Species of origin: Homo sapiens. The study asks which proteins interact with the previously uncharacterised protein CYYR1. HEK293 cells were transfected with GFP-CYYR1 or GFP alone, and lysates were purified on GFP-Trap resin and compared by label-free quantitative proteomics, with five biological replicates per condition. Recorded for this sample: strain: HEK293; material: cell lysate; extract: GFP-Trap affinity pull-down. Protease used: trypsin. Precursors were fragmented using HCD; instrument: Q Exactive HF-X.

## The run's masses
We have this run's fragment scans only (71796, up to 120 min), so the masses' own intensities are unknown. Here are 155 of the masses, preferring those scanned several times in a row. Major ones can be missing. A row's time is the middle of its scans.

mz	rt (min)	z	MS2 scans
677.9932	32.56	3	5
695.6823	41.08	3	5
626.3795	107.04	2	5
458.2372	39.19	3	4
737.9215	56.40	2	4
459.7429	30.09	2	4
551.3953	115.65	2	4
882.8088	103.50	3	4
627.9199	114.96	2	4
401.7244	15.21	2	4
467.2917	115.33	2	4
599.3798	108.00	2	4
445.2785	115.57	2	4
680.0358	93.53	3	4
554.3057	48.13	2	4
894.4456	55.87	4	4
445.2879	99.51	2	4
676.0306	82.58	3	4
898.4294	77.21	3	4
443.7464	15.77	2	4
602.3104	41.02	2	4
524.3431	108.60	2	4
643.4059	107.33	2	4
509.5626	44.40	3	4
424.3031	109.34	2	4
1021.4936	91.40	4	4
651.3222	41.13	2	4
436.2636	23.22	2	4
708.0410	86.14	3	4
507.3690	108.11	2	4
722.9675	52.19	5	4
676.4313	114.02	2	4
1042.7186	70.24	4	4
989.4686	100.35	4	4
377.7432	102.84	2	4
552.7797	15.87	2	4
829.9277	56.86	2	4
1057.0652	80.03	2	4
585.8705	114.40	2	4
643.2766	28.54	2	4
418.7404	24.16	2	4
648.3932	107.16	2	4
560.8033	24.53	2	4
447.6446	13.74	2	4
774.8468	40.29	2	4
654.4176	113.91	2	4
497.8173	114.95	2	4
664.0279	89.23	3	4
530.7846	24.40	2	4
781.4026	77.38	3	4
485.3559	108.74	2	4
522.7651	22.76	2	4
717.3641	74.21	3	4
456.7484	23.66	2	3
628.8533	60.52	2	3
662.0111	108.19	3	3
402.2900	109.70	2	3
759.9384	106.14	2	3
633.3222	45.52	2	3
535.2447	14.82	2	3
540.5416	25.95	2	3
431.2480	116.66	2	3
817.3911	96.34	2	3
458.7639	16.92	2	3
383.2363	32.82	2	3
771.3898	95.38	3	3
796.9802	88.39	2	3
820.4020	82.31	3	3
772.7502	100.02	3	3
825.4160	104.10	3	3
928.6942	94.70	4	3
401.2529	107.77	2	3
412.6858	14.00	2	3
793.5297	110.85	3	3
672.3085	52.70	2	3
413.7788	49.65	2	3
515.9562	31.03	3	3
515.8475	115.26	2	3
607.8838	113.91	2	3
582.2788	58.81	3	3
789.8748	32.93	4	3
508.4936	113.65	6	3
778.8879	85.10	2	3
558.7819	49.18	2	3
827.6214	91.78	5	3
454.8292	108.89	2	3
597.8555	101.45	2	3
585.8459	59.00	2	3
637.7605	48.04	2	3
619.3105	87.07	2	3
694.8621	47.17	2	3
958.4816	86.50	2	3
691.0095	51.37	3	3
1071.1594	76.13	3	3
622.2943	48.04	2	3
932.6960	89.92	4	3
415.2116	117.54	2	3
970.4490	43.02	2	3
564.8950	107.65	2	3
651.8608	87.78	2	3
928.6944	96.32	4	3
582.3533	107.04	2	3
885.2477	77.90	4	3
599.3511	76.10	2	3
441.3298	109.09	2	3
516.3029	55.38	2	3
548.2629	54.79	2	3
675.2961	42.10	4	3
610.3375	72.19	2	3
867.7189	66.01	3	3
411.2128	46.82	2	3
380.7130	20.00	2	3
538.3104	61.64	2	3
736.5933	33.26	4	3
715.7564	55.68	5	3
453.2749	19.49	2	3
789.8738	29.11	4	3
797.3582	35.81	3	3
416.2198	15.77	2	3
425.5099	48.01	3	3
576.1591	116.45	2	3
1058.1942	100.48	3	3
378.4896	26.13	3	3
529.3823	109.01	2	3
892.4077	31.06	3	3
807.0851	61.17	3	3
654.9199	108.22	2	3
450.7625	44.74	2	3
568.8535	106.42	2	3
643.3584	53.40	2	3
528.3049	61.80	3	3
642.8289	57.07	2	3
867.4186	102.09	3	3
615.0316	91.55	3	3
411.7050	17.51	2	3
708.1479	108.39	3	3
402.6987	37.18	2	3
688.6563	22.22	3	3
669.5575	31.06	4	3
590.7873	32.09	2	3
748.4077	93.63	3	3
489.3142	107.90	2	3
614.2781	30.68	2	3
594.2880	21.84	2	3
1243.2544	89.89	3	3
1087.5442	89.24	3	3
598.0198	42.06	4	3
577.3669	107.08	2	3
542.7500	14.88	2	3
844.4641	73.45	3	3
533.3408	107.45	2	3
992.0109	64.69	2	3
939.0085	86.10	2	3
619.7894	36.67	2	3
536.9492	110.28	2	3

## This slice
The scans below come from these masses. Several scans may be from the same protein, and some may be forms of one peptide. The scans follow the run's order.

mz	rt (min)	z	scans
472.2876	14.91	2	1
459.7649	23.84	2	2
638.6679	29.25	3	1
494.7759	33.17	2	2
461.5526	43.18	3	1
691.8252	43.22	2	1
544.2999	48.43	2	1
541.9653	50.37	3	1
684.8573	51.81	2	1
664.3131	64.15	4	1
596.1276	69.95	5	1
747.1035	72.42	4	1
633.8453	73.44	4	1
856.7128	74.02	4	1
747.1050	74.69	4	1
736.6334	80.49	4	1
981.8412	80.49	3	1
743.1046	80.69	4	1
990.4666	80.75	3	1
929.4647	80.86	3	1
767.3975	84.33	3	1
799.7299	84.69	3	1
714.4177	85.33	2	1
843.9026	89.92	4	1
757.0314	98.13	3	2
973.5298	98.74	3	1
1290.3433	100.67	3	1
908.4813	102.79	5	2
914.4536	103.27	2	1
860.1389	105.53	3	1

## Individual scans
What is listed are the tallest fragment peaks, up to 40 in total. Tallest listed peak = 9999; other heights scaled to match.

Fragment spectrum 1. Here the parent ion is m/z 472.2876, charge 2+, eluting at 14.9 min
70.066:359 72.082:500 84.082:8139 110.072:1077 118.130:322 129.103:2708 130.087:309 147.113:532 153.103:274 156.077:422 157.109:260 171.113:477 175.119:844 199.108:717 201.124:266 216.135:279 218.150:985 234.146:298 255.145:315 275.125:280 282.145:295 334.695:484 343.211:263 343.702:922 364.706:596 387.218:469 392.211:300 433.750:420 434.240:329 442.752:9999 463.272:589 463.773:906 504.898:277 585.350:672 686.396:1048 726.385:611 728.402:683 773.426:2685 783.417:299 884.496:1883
ID: KAREIQAK (45%)
Fragment assignments: imm. K-17 84.082, y1-18 129.103, y1-17 130.087, y1 147.113, y2-17 201.124, y2 218.150, precursor-17^2 463.773

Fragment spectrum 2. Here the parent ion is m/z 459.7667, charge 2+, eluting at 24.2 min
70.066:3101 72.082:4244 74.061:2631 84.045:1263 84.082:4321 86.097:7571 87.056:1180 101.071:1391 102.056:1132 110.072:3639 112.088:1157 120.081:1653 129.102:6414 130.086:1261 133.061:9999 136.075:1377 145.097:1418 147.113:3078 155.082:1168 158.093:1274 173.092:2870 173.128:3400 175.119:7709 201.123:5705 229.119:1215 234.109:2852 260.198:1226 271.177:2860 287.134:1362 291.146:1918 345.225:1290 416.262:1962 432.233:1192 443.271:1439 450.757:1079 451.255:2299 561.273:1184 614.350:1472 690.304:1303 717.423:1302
ID: TAKMRVGR (90%)
Fragment assignments: imm. V 72.082, a1 74.061, imm. K-17 84.082, imm. R-17 112.088, a2 145.097, b2-18 155.082, y1-17 158.093, b2 173.092, y1 175.119, b4 432.233, precursor-18^2 450.757, precursor-17^2 451.255

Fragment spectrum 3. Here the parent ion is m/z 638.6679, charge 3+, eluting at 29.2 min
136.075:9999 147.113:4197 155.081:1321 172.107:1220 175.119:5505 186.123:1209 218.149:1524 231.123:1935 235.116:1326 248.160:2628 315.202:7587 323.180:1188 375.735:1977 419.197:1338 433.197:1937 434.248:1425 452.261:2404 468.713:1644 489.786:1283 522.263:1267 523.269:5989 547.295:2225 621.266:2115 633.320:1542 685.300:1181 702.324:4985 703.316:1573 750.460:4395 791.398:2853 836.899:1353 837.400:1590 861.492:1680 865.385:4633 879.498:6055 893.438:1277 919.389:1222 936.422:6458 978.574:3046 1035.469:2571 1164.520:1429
ID: KLENCNYAVELGKHPAK (99%)
Fragment assignments: imm. Y 136.075, y1 147.113, internal-GK 186.123, y2 218.149, internal-HP 235.116, y3 315.202, internal-GKH 323.180, y7^2 375.735, b7^2 433.197, y4-18 434.248, y4 452.261, b8^2 468.713, y9^2 489.786, b6-17 685.300, b6 702.324, y7 750.460, b14-18^2 791.398, y15^2 836.899, y15^2 M+1 837.400, y8-18 861.492, b7 865.385, y8 879.498, y16^2 893.438, b8-17 919.389, b8 936.422, y9 978.574, b10 1164.520

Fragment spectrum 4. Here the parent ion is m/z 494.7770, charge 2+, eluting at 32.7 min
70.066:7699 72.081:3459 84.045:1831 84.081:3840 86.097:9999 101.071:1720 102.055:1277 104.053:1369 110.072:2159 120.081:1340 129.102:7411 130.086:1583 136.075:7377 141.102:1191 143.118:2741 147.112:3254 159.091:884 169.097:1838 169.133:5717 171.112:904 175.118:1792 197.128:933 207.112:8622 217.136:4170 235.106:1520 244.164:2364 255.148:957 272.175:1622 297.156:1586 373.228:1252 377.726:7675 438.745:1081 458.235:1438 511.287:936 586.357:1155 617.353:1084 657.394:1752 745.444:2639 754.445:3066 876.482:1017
ID: AYPAQITPK (99%)
Fragment assignments: imm. P 70.066, imm. Q-17 84.045, imm. K-17 84.081, imm. L/I 86.097, imm. Q 101.071, y1-18 129.102, y1-17 130.086, imm. Y 136.075, internal-PA-28 141.102, y1 147.112, internal-PA 169.097, a2 207.112, b2 235.106, y2 244.164, internal-PAQ 297.156, y7^2 377.726, internal-PAQIT 511.287, y5 586.357, y6 657.394, y7 754.445
Probably co-isolated: LMKEILDK/2 at m/z 495.29, with b3 373.228, y5 617.353, y6 745.444, y7 876.482

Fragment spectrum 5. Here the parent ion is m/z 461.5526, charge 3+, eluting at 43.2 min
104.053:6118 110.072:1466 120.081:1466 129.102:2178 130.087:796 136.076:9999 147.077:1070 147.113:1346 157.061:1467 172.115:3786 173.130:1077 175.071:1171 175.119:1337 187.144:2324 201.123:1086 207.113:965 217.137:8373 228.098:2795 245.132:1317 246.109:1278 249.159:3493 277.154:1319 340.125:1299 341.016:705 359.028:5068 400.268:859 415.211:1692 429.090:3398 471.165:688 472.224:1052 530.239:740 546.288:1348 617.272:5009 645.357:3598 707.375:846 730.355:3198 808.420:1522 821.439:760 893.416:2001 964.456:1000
ID: MLSSAYISDHMK (99%)
Fragment assignments: imm. M 104.053, imm. H 110.072, y1-18 129.102, y1-17 130.087, imm. Y 136.076, internal-SS-28 147.077, y1 147.113, internal-SS-18 157.061, internal-LS-28 173.130, internal-SS 175.071, internal-LS 201.123, a2 217.137, internal-SSA-18 228.098, b2 245.132, internal-SSA 246.109, internal-YI-28 249.159, internal-YI 277.154, internal-SDH 340.125, y3 415.211, internal-SDHM 471.165, b5-18 472.224, y4 530.239, y5 617.272, y6 730.355, y7 893.416, y8 964.456

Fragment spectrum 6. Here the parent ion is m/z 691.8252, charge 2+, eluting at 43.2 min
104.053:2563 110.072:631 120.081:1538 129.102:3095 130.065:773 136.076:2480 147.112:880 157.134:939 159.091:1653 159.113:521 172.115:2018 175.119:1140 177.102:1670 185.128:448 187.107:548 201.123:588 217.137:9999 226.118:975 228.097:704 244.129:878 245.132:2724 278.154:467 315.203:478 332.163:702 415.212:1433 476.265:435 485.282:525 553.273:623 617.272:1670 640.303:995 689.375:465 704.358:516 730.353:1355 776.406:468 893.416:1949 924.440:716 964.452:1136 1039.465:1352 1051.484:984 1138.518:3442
Same neutral mass as scan 5, at another charge and at about the same time. The peaks in common include scan 5's b2, y1, y3, y5, y6, y7 and y8.
ID: MLSSAYISDHMK (99%)
Fragment assignments: imm. M 104.053, imm. H 110.072, y1-18 129.102, imm. Y 136.076, y1 147.112, internal-LS 201.123, a2 217.137, b2 245.132, y2 278.154, b3 332.163, y3 415.212, y5 617.272, y6 730.353, y7 893.416, y8 964.452, y9 1051.484, y10 1138.518

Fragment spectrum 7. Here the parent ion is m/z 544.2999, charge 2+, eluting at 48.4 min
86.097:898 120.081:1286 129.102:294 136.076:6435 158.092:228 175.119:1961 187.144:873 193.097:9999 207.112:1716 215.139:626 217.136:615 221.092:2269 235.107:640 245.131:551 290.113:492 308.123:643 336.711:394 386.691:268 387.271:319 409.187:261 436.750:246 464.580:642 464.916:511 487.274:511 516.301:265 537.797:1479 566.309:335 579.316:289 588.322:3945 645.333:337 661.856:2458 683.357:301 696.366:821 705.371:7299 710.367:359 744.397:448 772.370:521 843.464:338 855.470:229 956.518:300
ID: MLVVEVANGR (90%)
Fragment assignments: imm. L/I 86.097, y1-17 158.092, y1 175.119, a2 217.136, b2 245.131, y6 645.333, y7 744.397, y8 843.464

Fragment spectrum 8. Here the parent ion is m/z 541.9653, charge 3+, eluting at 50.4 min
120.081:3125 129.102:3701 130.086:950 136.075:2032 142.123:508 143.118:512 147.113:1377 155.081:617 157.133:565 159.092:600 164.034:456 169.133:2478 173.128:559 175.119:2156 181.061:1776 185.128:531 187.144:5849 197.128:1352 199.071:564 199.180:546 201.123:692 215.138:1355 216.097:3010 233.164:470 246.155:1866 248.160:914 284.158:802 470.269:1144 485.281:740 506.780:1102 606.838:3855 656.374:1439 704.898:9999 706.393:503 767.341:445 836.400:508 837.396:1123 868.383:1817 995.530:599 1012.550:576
ID: SQPVSLPEELNRVR (90%)
Fragment assignments: y1 175.119, b2-17 199.071, b2 216.097, internal-PVS 284.158, y12^3 470.269, y8^2 506.780, y10^2 606.838, y11^2 656.374, y12^2 704.898, y8-17 995.530, y8 1012.550

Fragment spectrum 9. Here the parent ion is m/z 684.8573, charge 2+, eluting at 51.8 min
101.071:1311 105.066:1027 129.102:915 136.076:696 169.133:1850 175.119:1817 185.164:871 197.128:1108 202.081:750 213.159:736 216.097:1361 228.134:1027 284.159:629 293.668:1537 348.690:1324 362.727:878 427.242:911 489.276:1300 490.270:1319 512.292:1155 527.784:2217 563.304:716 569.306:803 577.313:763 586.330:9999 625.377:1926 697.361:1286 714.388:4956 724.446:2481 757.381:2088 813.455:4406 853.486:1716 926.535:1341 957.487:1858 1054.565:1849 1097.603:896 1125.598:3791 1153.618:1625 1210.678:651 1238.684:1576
Compared with scan 8, the neutral mass is about 255.17 Da lighter. Recurring here: that scan's b2 and y1. Shifted by that mass, divided by the ion's charge: scan 8's y8 to 757.381 (y6 here), y12^2 to 577.313 (y10^2 here).
ID: SQPVSLPEELNR (90%)
Fragment assignments: imm. Q 101.071, y1 175.119, b2 216.097, y10^2 577.313, y6 757.381, y10 1153.618

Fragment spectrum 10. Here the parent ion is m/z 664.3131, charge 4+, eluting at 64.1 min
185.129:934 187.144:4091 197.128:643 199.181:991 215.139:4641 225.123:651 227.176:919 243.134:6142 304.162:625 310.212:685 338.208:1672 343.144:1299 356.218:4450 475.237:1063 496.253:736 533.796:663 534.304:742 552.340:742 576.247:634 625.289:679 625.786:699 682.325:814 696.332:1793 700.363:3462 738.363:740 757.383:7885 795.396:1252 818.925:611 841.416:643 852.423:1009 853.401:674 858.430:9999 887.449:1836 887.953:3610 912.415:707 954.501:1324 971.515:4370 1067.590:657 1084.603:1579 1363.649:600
ID: ALENDPDCRHVIPMNPNTDDLFK (90%)
Fragment assignments: b2 185.129, y8^2 475.237, b10^2 576.247, b11^2 625.786, b12^2 682.325, y6 738.363, y7 852.423, b15^2 853.401, b12 1363.649
Probably co-isolated: ELLLTGPGLEER/2 at m/z 663.86, with b2 243.134, y2 304.162, b3 356.218, y6 700.363, y7 757.383, y8 858.430, y9 971.515, y10 1084.603

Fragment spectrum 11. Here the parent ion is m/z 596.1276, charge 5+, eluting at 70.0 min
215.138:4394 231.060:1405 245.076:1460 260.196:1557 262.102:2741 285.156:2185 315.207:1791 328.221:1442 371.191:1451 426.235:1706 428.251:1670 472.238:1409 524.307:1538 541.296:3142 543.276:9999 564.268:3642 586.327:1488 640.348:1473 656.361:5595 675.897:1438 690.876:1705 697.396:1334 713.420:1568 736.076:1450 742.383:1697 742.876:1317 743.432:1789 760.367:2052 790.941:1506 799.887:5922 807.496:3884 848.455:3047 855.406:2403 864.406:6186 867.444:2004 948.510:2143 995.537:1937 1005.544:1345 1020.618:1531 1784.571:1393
ID: AASDIWKPVLSIDTEPRKPALFPEPAK (60%)
Fragment assignments: y4-18 426.235, y5 541.296, y12^2 675.897, y14^2 790.941, y15^2 848.455, y17^2 948.510, b18-18^2 995.537
Probably co-isolated: KLDDAIEDCTNAVKLDDTYIK/4 at m/z 596.55, with y2 260.196, b4 472.238, y4 524.307, b5 543.276, b6 656.361, y7 867.444

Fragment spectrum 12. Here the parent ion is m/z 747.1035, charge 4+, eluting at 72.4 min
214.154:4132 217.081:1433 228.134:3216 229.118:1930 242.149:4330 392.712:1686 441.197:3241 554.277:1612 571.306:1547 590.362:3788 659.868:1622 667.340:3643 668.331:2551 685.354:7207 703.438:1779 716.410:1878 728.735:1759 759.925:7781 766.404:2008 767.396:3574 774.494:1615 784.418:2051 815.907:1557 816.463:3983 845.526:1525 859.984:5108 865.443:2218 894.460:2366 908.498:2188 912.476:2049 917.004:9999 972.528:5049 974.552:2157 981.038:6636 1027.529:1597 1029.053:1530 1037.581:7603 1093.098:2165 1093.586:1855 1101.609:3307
ID: IDINMSGFNETDDLKRAESM(ox)LQQADK (55%) or IDINM(ox)SGFNETDDLKRAESMLQQADK (5%)
Fragment assignments, taking the likeliest candidate: b2 229.118, y6-17 685.354, y13^2 767.396, y14-18^2 815.907

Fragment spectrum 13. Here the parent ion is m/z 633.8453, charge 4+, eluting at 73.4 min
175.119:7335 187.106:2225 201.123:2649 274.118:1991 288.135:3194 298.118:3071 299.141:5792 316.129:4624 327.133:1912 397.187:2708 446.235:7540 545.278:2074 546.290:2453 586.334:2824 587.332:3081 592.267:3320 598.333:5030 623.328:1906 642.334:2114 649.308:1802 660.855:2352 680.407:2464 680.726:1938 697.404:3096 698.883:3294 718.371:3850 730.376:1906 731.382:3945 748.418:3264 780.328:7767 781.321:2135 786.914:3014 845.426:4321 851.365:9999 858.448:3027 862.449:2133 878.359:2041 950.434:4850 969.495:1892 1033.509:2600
ID: RVVNEVLSTVDFVAPDDRVVFR (90%)
Fragment assignments: y1 175.119, y10^2 587.332, b5 598.333, y11^2 660.855, b6 697.404, y12^2 718.371, b16-18^2 862.449

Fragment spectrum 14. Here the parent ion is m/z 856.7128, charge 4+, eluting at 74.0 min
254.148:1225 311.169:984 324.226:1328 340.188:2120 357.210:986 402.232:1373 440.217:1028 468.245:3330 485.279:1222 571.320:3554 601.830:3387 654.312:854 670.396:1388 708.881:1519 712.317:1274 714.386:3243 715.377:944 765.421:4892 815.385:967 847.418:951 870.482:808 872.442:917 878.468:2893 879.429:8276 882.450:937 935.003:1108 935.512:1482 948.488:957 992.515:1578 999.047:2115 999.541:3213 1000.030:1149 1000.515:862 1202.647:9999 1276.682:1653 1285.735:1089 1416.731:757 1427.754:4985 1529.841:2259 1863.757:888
ID: GPVGGSDAAPQRLPLLPELQPQPLLPQHDSPAK (90%)
Fragment assignments: b3 254.148, b4 311.169, internal-LPL 324.226, y4 402.232, y8^2 440.217, internal-PELQ 468.245, y11^2 601.830, y6 654.312, b15^2 708.881, b9 712.317, y13^2 714.386, b16^2 765.421, b18^2 878.468, y8 879.429, b19^2 935.003, b19^2 M+1 935.512, y9 992.515, b20^2 999.047, b20^2 M+1 999.541, y11 1202.647, b15 1416.731, y13 1427.754, b16 1529.841

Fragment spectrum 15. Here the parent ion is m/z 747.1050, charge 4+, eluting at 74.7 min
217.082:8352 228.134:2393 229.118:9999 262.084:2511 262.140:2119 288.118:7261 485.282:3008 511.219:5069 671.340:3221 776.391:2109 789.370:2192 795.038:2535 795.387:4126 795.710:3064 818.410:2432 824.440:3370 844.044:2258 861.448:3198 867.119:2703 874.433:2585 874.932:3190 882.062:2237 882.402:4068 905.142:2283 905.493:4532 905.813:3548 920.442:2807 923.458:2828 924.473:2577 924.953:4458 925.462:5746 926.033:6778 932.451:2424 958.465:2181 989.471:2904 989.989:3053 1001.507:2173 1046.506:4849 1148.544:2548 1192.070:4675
ID: IDINM(ox)SGFNETDDLKRAESMLQQADK (90%)
Fragment assignments: b2 229.118, y2 262.140, internal-AES 288.118, internal-KRAE 485.282, y21^3 795.038, y22^3 844.044, y15^2 874.433, y15^2 M+1 874.932, y23^3 882.062, y23^3 M+1 882.402, y8 920.442, y16^2 924.953, y16^2 M+1 925.462, y17^2 989.471, y18^2 1046.506, y20^2 1148.544, y21^2 1192.070

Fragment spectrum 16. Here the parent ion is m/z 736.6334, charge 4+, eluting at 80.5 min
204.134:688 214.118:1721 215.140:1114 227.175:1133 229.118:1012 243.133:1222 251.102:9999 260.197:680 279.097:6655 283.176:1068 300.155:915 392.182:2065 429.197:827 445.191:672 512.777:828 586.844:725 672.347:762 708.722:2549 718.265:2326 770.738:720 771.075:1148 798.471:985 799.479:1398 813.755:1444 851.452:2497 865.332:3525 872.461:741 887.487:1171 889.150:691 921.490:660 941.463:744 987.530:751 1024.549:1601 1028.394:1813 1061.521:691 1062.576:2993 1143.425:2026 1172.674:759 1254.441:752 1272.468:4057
ID: DYILEGEPGKVSNLQYLHSYLTYIK (90%)
Fragment assignments: internal-LT 215.140, internal-IL 227.175, internal-LE 243.133, a2 251.102, y2 260.197, b2 279.097, internal-PGK 283.176, internal-LEG 300.155, b3 392.182, internal-LEGE 429.197, y8^2 512.777, y18^3 708.722, y20^3 770.738, y20^3 M+1 771.075, y21^3 813.755, y22^3 851.452, y7 887.487, y23^3 889.150, y15^2 921.490, y8 1024.549, y18^2 1062.576

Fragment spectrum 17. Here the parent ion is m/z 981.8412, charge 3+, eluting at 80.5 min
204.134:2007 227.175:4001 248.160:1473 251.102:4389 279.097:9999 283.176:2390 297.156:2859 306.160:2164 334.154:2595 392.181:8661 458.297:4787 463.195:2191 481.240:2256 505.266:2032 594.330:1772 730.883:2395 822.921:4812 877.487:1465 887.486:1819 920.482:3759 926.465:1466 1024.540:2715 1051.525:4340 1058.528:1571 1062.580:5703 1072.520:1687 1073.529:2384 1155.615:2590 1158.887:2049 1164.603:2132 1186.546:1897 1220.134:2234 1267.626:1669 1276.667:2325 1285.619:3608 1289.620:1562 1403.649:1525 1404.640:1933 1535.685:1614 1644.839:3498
Same neutral mass as scan 16, in a different charge state and at about the same time. The peaks in common include scan 16's b2, b3, y7, y8 and y18^2.
ID: DYILEGEPGKVSNLQYLHSYLTYIK (90%)
Fragment assignments: a2 251.102, b2 279.097, internal-PGK 283.176, b3 392.181, b4 505.266, y7 887.486, y8 1024.540, y18^2 1062.580, b19^2 1072.520, y20^2 1155.615, y21^2 1220.134, y22^2 1276.667

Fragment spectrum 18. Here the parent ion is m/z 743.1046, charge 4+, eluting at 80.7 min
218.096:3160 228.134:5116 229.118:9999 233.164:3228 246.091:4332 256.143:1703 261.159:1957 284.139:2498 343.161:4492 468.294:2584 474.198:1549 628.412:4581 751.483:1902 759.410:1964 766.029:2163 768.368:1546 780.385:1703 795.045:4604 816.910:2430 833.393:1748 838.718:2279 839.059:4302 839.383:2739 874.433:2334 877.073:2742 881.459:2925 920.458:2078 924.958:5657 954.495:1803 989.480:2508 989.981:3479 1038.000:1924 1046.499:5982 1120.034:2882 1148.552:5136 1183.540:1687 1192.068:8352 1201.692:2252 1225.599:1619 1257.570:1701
Compared with scan 15, this peptide measures about 16.00 Da lighter. The peaks in common include that scan's y8, y15^2, y16^2, y17^2, y18^2, y20^2, y21^2 and y21^3. Shifted by that mass, divided by the ion's charge: that scan's y22^3 to 838.718.
ID: IDINMSGFNETDDLKRAESMLQQADK (90%)
Fragment assignments: internal-NM-28 218.096, internal-IN 228.134, b2 229.118, internal-NM 246.091, internal-DIN 343.161, internal-DINM 474.198, y13^2 759.410, y20^3 766.029, y21^3 795.045, y14^2 816.910, y22^3 838.718, y22^3 M+1 839.059, y15^2 874.433, y8 920.458, y16^2 924.958, y17^2 989.480, y17^2 M+1 989.981, y18-17^2 1038.000, y18^2 1046.499, y19^2 1120.034, y20^2 1148.552, y21-17^2 1183.540, y21^2 1192.068, y22^2 1257.570

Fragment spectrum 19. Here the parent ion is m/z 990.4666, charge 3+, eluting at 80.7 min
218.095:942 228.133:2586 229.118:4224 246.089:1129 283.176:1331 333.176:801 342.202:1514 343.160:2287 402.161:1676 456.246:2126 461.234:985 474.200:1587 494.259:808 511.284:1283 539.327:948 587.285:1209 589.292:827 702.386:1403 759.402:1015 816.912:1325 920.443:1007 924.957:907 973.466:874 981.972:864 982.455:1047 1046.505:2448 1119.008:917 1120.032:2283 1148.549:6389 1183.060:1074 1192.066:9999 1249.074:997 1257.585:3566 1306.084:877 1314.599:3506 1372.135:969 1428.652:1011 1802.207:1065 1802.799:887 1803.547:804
The same neutral mass as scan 18, at another charge and at about the same time. Recurring here: scan 18's y13^2, y14^2, y16^2, y18^2, y19^2, y20^2, y21^2 and y22^2.
ID: IDINMSGFNETDDLKRAESMLQQADK (99%)
Fragment assignments: internal-NM-28 218.095, internal-IN 228.133, b2 229.118, internal-NM 246.089, y3 333.176, b3 342.202, internal-DIN 343.160, b4 456.246, y4 461.234, internal-DINM 474.200, b5 587.285, y5 589.292, y6 702.386, y13^2 759.402, y14^2 816.912, y8 920.443, y16^2 924.957, y18^2 1046.505, y19^2 1120.032, y20^2 1148.549, y21-18^2 1183.060, y21^2 1192.066, y22-17^2 1249.074, y22^2 1257.585, y23-17^2 1306.084, y23^2 1314.599, y25^2 1428.652

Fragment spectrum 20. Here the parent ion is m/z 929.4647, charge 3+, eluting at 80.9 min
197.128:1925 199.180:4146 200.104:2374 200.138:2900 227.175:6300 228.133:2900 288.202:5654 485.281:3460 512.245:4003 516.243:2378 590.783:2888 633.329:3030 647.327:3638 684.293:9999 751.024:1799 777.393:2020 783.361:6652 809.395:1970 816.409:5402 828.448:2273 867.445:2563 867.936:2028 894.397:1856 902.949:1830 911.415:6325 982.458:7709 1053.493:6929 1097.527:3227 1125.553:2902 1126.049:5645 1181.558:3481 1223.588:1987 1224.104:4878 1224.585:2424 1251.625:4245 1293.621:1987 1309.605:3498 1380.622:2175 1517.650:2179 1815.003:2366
ID: (pyro)-QFKELLEDHGLLAGAQAAQVGDSYSR (90%)
Fragment assignments: internal-LL-28 199.180, internal-AQ 200.104, internal-QV-28 200.138, internal-LL 227.175, internal-QV 228.133, y4 512.245, b4 516.243, b10^2 590.783, b11^2 647.327, y6 684.293, y7 783.361, b16^2 867.445, y8-17 894.397, y8 911.415, y9 982.458, y10 1053.493, y11 1181.558, y13 1309.605

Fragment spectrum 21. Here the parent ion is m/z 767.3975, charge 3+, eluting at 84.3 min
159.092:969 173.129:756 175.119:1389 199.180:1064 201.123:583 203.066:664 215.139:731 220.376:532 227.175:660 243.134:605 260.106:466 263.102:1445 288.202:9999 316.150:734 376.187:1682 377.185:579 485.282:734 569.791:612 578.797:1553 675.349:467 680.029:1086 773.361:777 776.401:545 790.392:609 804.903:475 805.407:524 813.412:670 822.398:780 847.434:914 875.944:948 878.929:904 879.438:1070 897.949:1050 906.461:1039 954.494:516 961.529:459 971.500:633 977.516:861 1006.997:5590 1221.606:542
ID: FDLLWLIQDRPDRDNDLR (90%)
Fragment assignments: imm. W 159.092, y1 175.119, internal-LL-28 199.180, internal-LL 227.175, b2 263.102, y2 288.202, b3 376.187, y9-18^2 569.791, y9^2 578.797, b5 675.349, y16^3 680.029, y13-17^2 804.903, y13-17^2 M+1 805.407, y13^2 813.412, y14-17^2 897.949, y14^2 906.461, y15-17^2 954.494, b16^2 1006.997

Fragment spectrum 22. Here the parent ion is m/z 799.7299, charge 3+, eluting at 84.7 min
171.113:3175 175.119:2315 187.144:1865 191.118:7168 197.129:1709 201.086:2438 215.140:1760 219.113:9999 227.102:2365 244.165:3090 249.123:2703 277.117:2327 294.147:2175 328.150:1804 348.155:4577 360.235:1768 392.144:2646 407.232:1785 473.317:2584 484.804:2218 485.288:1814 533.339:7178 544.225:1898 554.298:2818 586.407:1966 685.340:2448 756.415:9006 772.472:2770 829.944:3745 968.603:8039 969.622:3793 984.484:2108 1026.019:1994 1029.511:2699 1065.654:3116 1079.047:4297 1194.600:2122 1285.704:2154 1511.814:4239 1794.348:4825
ID: FAEFEDFPETSEPVWILGRK (99%)
Fragment assignments: internal-LG 171.113, a2 191.118, internal-PV 197.129, internal-AE 201.086, b2 219.113, internal-PE 227.102, internal-EF-28 249.123, internal-EF 277.117, internal-PET 328.150, b3 348.155, y3 360.235, internal-FED 392.144, y4 473.317, y8^2 484.804, internal-PETSE 544.225, y5 586.407, y13^2 756.415, y6 772.472, y14^2 829.944, y8 968.603, y13 1511.814

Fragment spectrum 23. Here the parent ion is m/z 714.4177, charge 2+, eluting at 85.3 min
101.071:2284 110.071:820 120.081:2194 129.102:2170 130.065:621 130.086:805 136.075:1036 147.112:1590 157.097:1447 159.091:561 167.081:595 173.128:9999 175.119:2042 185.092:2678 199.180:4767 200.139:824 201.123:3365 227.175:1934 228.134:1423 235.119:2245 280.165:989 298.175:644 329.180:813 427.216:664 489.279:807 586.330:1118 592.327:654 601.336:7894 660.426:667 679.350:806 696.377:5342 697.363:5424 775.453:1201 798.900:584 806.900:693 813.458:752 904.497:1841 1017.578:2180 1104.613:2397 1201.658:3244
ID: ILPSLEDTLSLVK (99%)
Fragment assignments: y1-18 129.102, y1-17 130.086, y1 147.112, a2 199.180, b2 227.175, internal-LPS-18 280.165, internal-LPS 298.175, internal-PSLE 427.216, y11-18^2 592.327, y11^2 601.336, y6 660.426, y7 775.453, y8 904.497, y9 1017.578, y10 1104.613, y11 1201.658

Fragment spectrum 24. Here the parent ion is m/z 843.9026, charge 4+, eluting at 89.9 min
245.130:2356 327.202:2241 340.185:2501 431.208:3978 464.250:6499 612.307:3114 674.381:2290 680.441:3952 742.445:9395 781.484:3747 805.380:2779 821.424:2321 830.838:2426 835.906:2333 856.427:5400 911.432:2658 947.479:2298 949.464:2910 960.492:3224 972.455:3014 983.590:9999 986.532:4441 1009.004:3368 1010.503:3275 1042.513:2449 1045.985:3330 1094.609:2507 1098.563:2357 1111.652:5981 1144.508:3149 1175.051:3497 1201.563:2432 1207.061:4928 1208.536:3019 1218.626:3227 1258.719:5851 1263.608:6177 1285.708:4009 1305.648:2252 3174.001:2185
ID: VDLNSNGFICDYELHELFKEANM(ox)PLPGYK (60%)
Fragment assignments: y4 464.250, y6 674.381, y7 821.424, b20-18^2 1175.051, y20^2 1207.061, y21^2 1263.608

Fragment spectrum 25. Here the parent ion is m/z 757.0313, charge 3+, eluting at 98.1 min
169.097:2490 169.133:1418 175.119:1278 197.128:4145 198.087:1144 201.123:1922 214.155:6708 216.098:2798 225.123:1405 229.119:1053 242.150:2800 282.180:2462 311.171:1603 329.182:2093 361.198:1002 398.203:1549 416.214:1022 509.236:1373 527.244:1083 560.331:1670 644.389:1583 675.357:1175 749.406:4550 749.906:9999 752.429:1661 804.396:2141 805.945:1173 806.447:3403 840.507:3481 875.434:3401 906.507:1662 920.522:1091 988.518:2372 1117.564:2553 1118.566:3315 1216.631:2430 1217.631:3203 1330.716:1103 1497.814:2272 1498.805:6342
ID: FAEFEDFPETSEPVWILGR (60%)
Fragment assignments: y1 175.119, y5 644.389, y7 840.507

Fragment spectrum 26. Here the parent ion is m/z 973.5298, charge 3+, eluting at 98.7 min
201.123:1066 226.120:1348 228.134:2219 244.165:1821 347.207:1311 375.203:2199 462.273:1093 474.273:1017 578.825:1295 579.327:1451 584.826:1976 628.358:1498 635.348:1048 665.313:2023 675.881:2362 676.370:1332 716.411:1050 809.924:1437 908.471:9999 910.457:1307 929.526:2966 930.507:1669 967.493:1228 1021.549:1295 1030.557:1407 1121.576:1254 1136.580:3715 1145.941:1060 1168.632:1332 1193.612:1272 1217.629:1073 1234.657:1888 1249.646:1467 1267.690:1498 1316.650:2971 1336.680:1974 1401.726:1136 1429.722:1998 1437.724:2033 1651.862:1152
ID: VGAFVNKPINQVTLTSLDIPFAMFAPK (99%)
Fragment assignments: internal-VT 201.123, b3 228.134, y2 244.165, a4 347.207, b4 375.203, y4 462.273, b5 474.273, b11^2 584.826, internal-PFAMFA 665.313, b13-18^2 675.881, b13-17^2 676.370, b7 716.411, y8 908.471, y9 1021.549, y10 1136.580, b11 1168.632, y11 1249.646, b12 1267.690, y12 1336.680, y26-17^2 1401.726, y13 1437.724, y15 1651.862

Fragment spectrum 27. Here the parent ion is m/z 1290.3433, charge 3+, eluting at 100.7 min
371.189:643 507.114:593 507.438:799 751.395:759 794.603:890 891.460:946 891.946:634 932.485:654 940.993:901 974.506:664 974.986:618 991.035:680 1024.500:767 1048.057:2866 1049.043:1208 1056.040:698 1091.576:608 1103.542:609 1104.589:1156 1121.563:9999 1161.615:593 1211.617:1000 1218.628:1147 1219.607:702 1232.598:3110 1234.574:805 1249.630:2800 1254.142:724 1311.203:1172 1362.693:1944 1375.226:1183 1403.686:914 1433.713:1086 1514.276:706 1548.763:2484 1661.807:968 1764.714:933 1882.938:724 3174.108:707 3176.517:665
ID: STSIQSFKDKTISSSLAVVDLIDAIQPGCINYDLVK (90%)
Fragment assignments: b4-18 371.189, y6 751.395, b17^2 891.460, b18-17^2 932.485, b18^2 940.993, y9 1024.500, b20^2 1048.057, y10-18 1103.542, b21^2 1104.589, y10 1121.563, b23^2 1218.628, y11-17 1232.598, y11 1249.630, b24^2 1254.142, y12 1362.693, y13 1433.713, y14 1548.763, y35-17^2 1882.938

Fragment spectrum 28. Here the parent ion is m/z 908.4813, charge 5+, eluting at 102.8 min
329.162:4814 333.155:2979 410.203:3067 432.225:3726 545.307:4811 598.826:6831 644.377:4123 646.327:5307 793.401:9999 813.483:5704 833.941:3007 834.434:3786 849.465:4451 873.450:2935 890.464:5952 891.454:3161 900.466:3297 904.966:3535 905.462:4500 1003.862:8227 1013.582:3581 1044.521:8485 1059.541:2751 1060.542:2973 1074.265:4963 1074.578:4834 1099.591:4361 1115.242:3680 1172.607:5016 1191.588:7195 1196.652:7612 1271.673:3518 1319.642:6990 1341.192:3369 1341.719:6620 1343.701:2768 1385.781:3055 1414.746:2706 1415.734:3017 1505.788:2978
ID: (pyro)-QANLVHFPPGFQPIPCKPLFFDLALNHVAFPPLEDKLEQK (90%)
Fragment assignments: internal-PCK 329.162, internal-GFQ 333.155, b4 410.203, y10^2 598.826, b6 646.327, b7 793.401, y26^3 1003.862, b10 1044.521, y9 1099.591, b21-18^2 1172.607, b11 1191.588, y10 1196.652, b12 1319.642, y23^2 1341.192, y11 1343.701, y12 1414.746

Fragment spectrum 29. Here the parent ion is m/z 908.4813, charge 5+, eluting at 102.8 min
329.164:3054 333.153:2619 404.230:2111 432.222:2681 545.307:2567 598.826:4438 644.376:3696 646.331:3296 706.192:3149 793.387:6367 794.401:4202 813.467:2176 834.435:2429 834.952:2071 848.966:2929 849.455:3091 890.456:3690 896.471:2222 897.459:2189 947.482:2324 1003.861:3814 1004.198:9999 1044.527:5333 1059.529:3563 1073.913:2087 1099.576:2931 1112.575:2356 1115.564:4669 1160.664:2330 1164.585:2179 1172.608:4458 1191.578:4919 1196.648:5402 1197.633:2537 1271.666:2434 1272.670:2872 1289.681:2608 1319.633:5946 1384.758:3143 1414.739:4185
Same precursor as scan 28 and at about the same time. Recurring here: that scan's b7, b10, b11, b12, y10, y10^2, y12 and y26^3.
ID: (pyro)-QANLVHFPPGFQPIPCKPLFFDLALNHVAFPPLEDKLEQK (60%)
Fragment assignments: internal-PCK 329.164, internal-GFQ 333.153, y10^2 598.826, b6 646.331, b7 793.387, b8 890.456, y26^3 1003.861, y26^3 M+1 1004.198, b10 1044.527, y28^3 1073.913, b20-17^2 1099.576, b21-18^2 1172.608, b11 1191.578, y10 1196.648, b12 1319.633, y12 1414.739

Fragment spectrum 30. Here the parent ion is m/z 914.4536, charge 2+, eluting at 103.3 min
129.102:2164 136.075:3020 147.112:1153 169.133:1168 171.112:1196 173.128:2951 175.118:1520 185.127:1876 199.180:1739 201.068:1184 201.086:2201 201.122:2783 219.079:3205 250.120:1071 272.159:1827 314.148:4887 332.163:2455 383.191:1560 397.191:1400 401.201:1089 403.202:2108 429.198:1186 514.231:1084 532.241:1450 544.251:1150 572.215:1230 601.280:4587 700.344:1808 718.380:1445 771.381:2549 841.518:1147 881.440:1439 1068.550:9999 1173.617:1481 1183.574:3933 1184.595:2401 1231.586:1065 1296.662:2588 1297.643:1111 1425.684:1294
ID: MSIAELDPSIAVGFFCK (99%)
Fragment assignments: y1-18 129.102, y1 147.112, internal-AV 171.112, internal-SI-28 173.128, internal-IA 185.127, b2-18 201.068, internal-AE 201.086, internal-SI 201.122, b2 219.079, y2 250.120, internal-SIA 272.159, b3-18 314.148, b3 332.163, y3 397.191, internal-SIAE 401.201, b4 403.202, internal-AELD 429.198, b5-18 514.231, b5 532.241, y4 544.251, y5 601.280, y6 700.344, y7 771.381, y10 1068.550, y11 1183.574, y12 1296.662, y13 1425.684

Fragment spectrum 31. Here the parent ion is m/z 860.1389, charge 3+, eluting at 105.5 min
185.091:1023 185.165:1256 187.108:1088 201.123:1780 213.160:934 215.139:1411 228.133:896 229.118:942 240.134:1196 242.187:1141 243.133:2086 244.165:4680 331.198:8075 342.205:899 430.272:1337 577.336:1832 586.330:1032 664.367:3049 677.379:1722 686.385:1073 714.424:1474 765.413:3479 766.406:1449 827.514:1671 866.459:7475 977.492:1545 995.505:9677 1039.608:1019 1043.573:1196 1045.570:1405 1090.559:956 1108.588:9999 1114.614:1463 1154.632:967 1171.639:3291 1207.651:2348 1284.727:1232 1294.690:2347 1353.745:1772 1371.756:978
ID: IKLIDMLSEAGLSVIETTSFVSPK (99%)
Fragment assignments: internal-SP 185.091, internal-VI-28 185.165, internal-SV 187.108, internal-LS 201.123, internal-VI 213.160, internal-IE-28 215.139, internal-ID 229.118, b2 242.187, internal-IE 243.133, y2 244.165, y3 331.198, internal-LID 342.205, y4 430.272, y5 577.336, b11^2 586.330, y6 664.367, b13-18^2 677.379, b13^2 686.385, b6 714.424, y7 765.413, b7 827.514, y8 866.459, y9-18 977.492, y9 995.505, b9 1043.573, y10 1108.588, b10 1114.614, b11 1171.639, y11 1207.651, b12 1284.727, y12 1294.690, b13-18 1353.745, b13 1371.756

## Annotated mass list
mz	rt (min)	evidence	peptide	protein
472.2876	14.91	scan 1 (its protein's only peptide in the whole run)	KAREIQAK (only a guess)	TEAD4, if the peptide is right (rests on one peptide)
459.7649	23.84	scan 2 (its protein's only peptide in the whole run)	TAKMRVGR	EPPK1 (rests on one peptide)
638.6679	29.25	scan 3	KLENCNYAVELGKHPAK	PLS3
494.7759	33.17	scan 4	AYPAQITPK	DUS2
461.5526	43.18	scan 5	MLSSAYISDHMK	MAZ
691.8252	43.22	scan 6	MLSSAYISDHMK	MAZ
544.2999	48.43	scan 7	MLVVEVANGR	TSEN34
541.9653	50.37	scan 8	SQPVSLPEELNRVR	RTF1
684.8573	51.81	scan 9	SQPVSLPEELNR	RTF1
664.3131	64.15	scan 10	ALENDPDCRHVIPMNPNTDDLFK	PLS3
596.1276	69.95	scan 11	AASDIWKPVLSIDTEPRKPALFPEPAK (uncertain)	CHAMP1, if the peptide is right
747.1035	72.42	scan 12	IDINMSGFNETDDLKRAESM(ox)LQQADK (uncertain)	PLS3, if the peptide is right
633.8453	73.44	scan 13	RVVNEVLSTVDFVAPDDRVVFR	DUS2
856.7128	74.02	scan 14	GPVGGSDAAPQRLPLLPELQPQPLLPQHDSPAK	PANK1
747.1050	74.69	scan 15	IDINM(ox)SGFNETDDLKRAESMLQQADK	PLS3
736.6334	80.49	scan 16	DYILEGEPGKVSNLQYLHSYLTYIK	SRP68
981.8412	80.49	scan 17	DYILEGEPGKVSNLQYLHSYLTYIK	SRP68
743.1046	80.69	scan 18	IDINMSGFNETDDLKRAESMLQQADK	PLS3
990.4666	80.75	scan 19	IDINMSGFNETDDLKRAESMLQQADK	PLS3
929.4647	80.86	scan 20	(pyro)-QFKELLEDHGLLAGAQAAQVGDSYSR	DHX34
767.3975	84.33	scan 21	FDLLWLIQDRPDRDNDLR	MCM7
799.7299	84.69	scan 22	FAEFEDFPETSEPVWILGRK	ATG4B
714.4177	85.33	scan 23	ILPSLEDTLSLVK	DUS2
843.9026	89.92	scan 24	VDLNSNGFICDYELHELFKEANM(ox)PLPGYK (uncertain)	PLS3, if the peptide is right
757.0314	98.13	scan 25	FAEFEDFPETSEPVWILGR (uncertain)	ATG4B, if the peptide is right
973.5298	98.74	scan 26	VGAFVNKPINQVTLTSLDIPFAMFAPK	ATG13
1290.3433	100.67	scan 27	STSIQSFKDKTISSSLAVVDLIDAIQPGCINYDLVK	PLS3
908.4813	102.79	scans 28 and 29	(pyro)-QANLVHFPPGFQPIPCKPLFFDLALNHVAFPPLEDKLEQK	SRP68
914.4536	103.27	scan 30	MSIAELDPSIAVGFFCK	ATG4B
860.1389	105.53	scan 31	IKLIDMLSEAGLSVIETTSFVSPK	HMGCL

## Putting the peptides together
- Scans 3, 10, 15, 18, 19 and 27: 4 peptides of Plastin-3 (PLS3, P13797). These scans cover residues 136-158, 321-346, 459-475 and 538-573 of its 630 residues. Scans 12 and 24 may belong here too.
- Scans 4, 13 and 23: 3 peptides of tRNA-dihydrouridine(20) synthase [NAD(P)+]-like (DUS2, Q9NX74). These scans cover residues 54-75, 158-170 and 363-371 of its 493 residues.
- Scans 8 and 9: 2 peptides of RNA polymerase-associated protein RTF1 homolog (RTF1, Q92541). These scans cover residues 350-363 of its 710 residues.
- Scans 16, 17 and 28: 2 peptides of Signal recognition particle subunit SRP68 (SRP68, Q9UHB9). These scans cover residues 363-387 and 571-610 of its 627 residues. Scan 29 may belong here too.
- Scans 22 and 30: 2 peptides of Cysteine protease ATG4B (ATG4B, Q9Y4P1). These scans cover residues 13-32 and 308-324 of its 393 residues. Scan 25 may belong here too.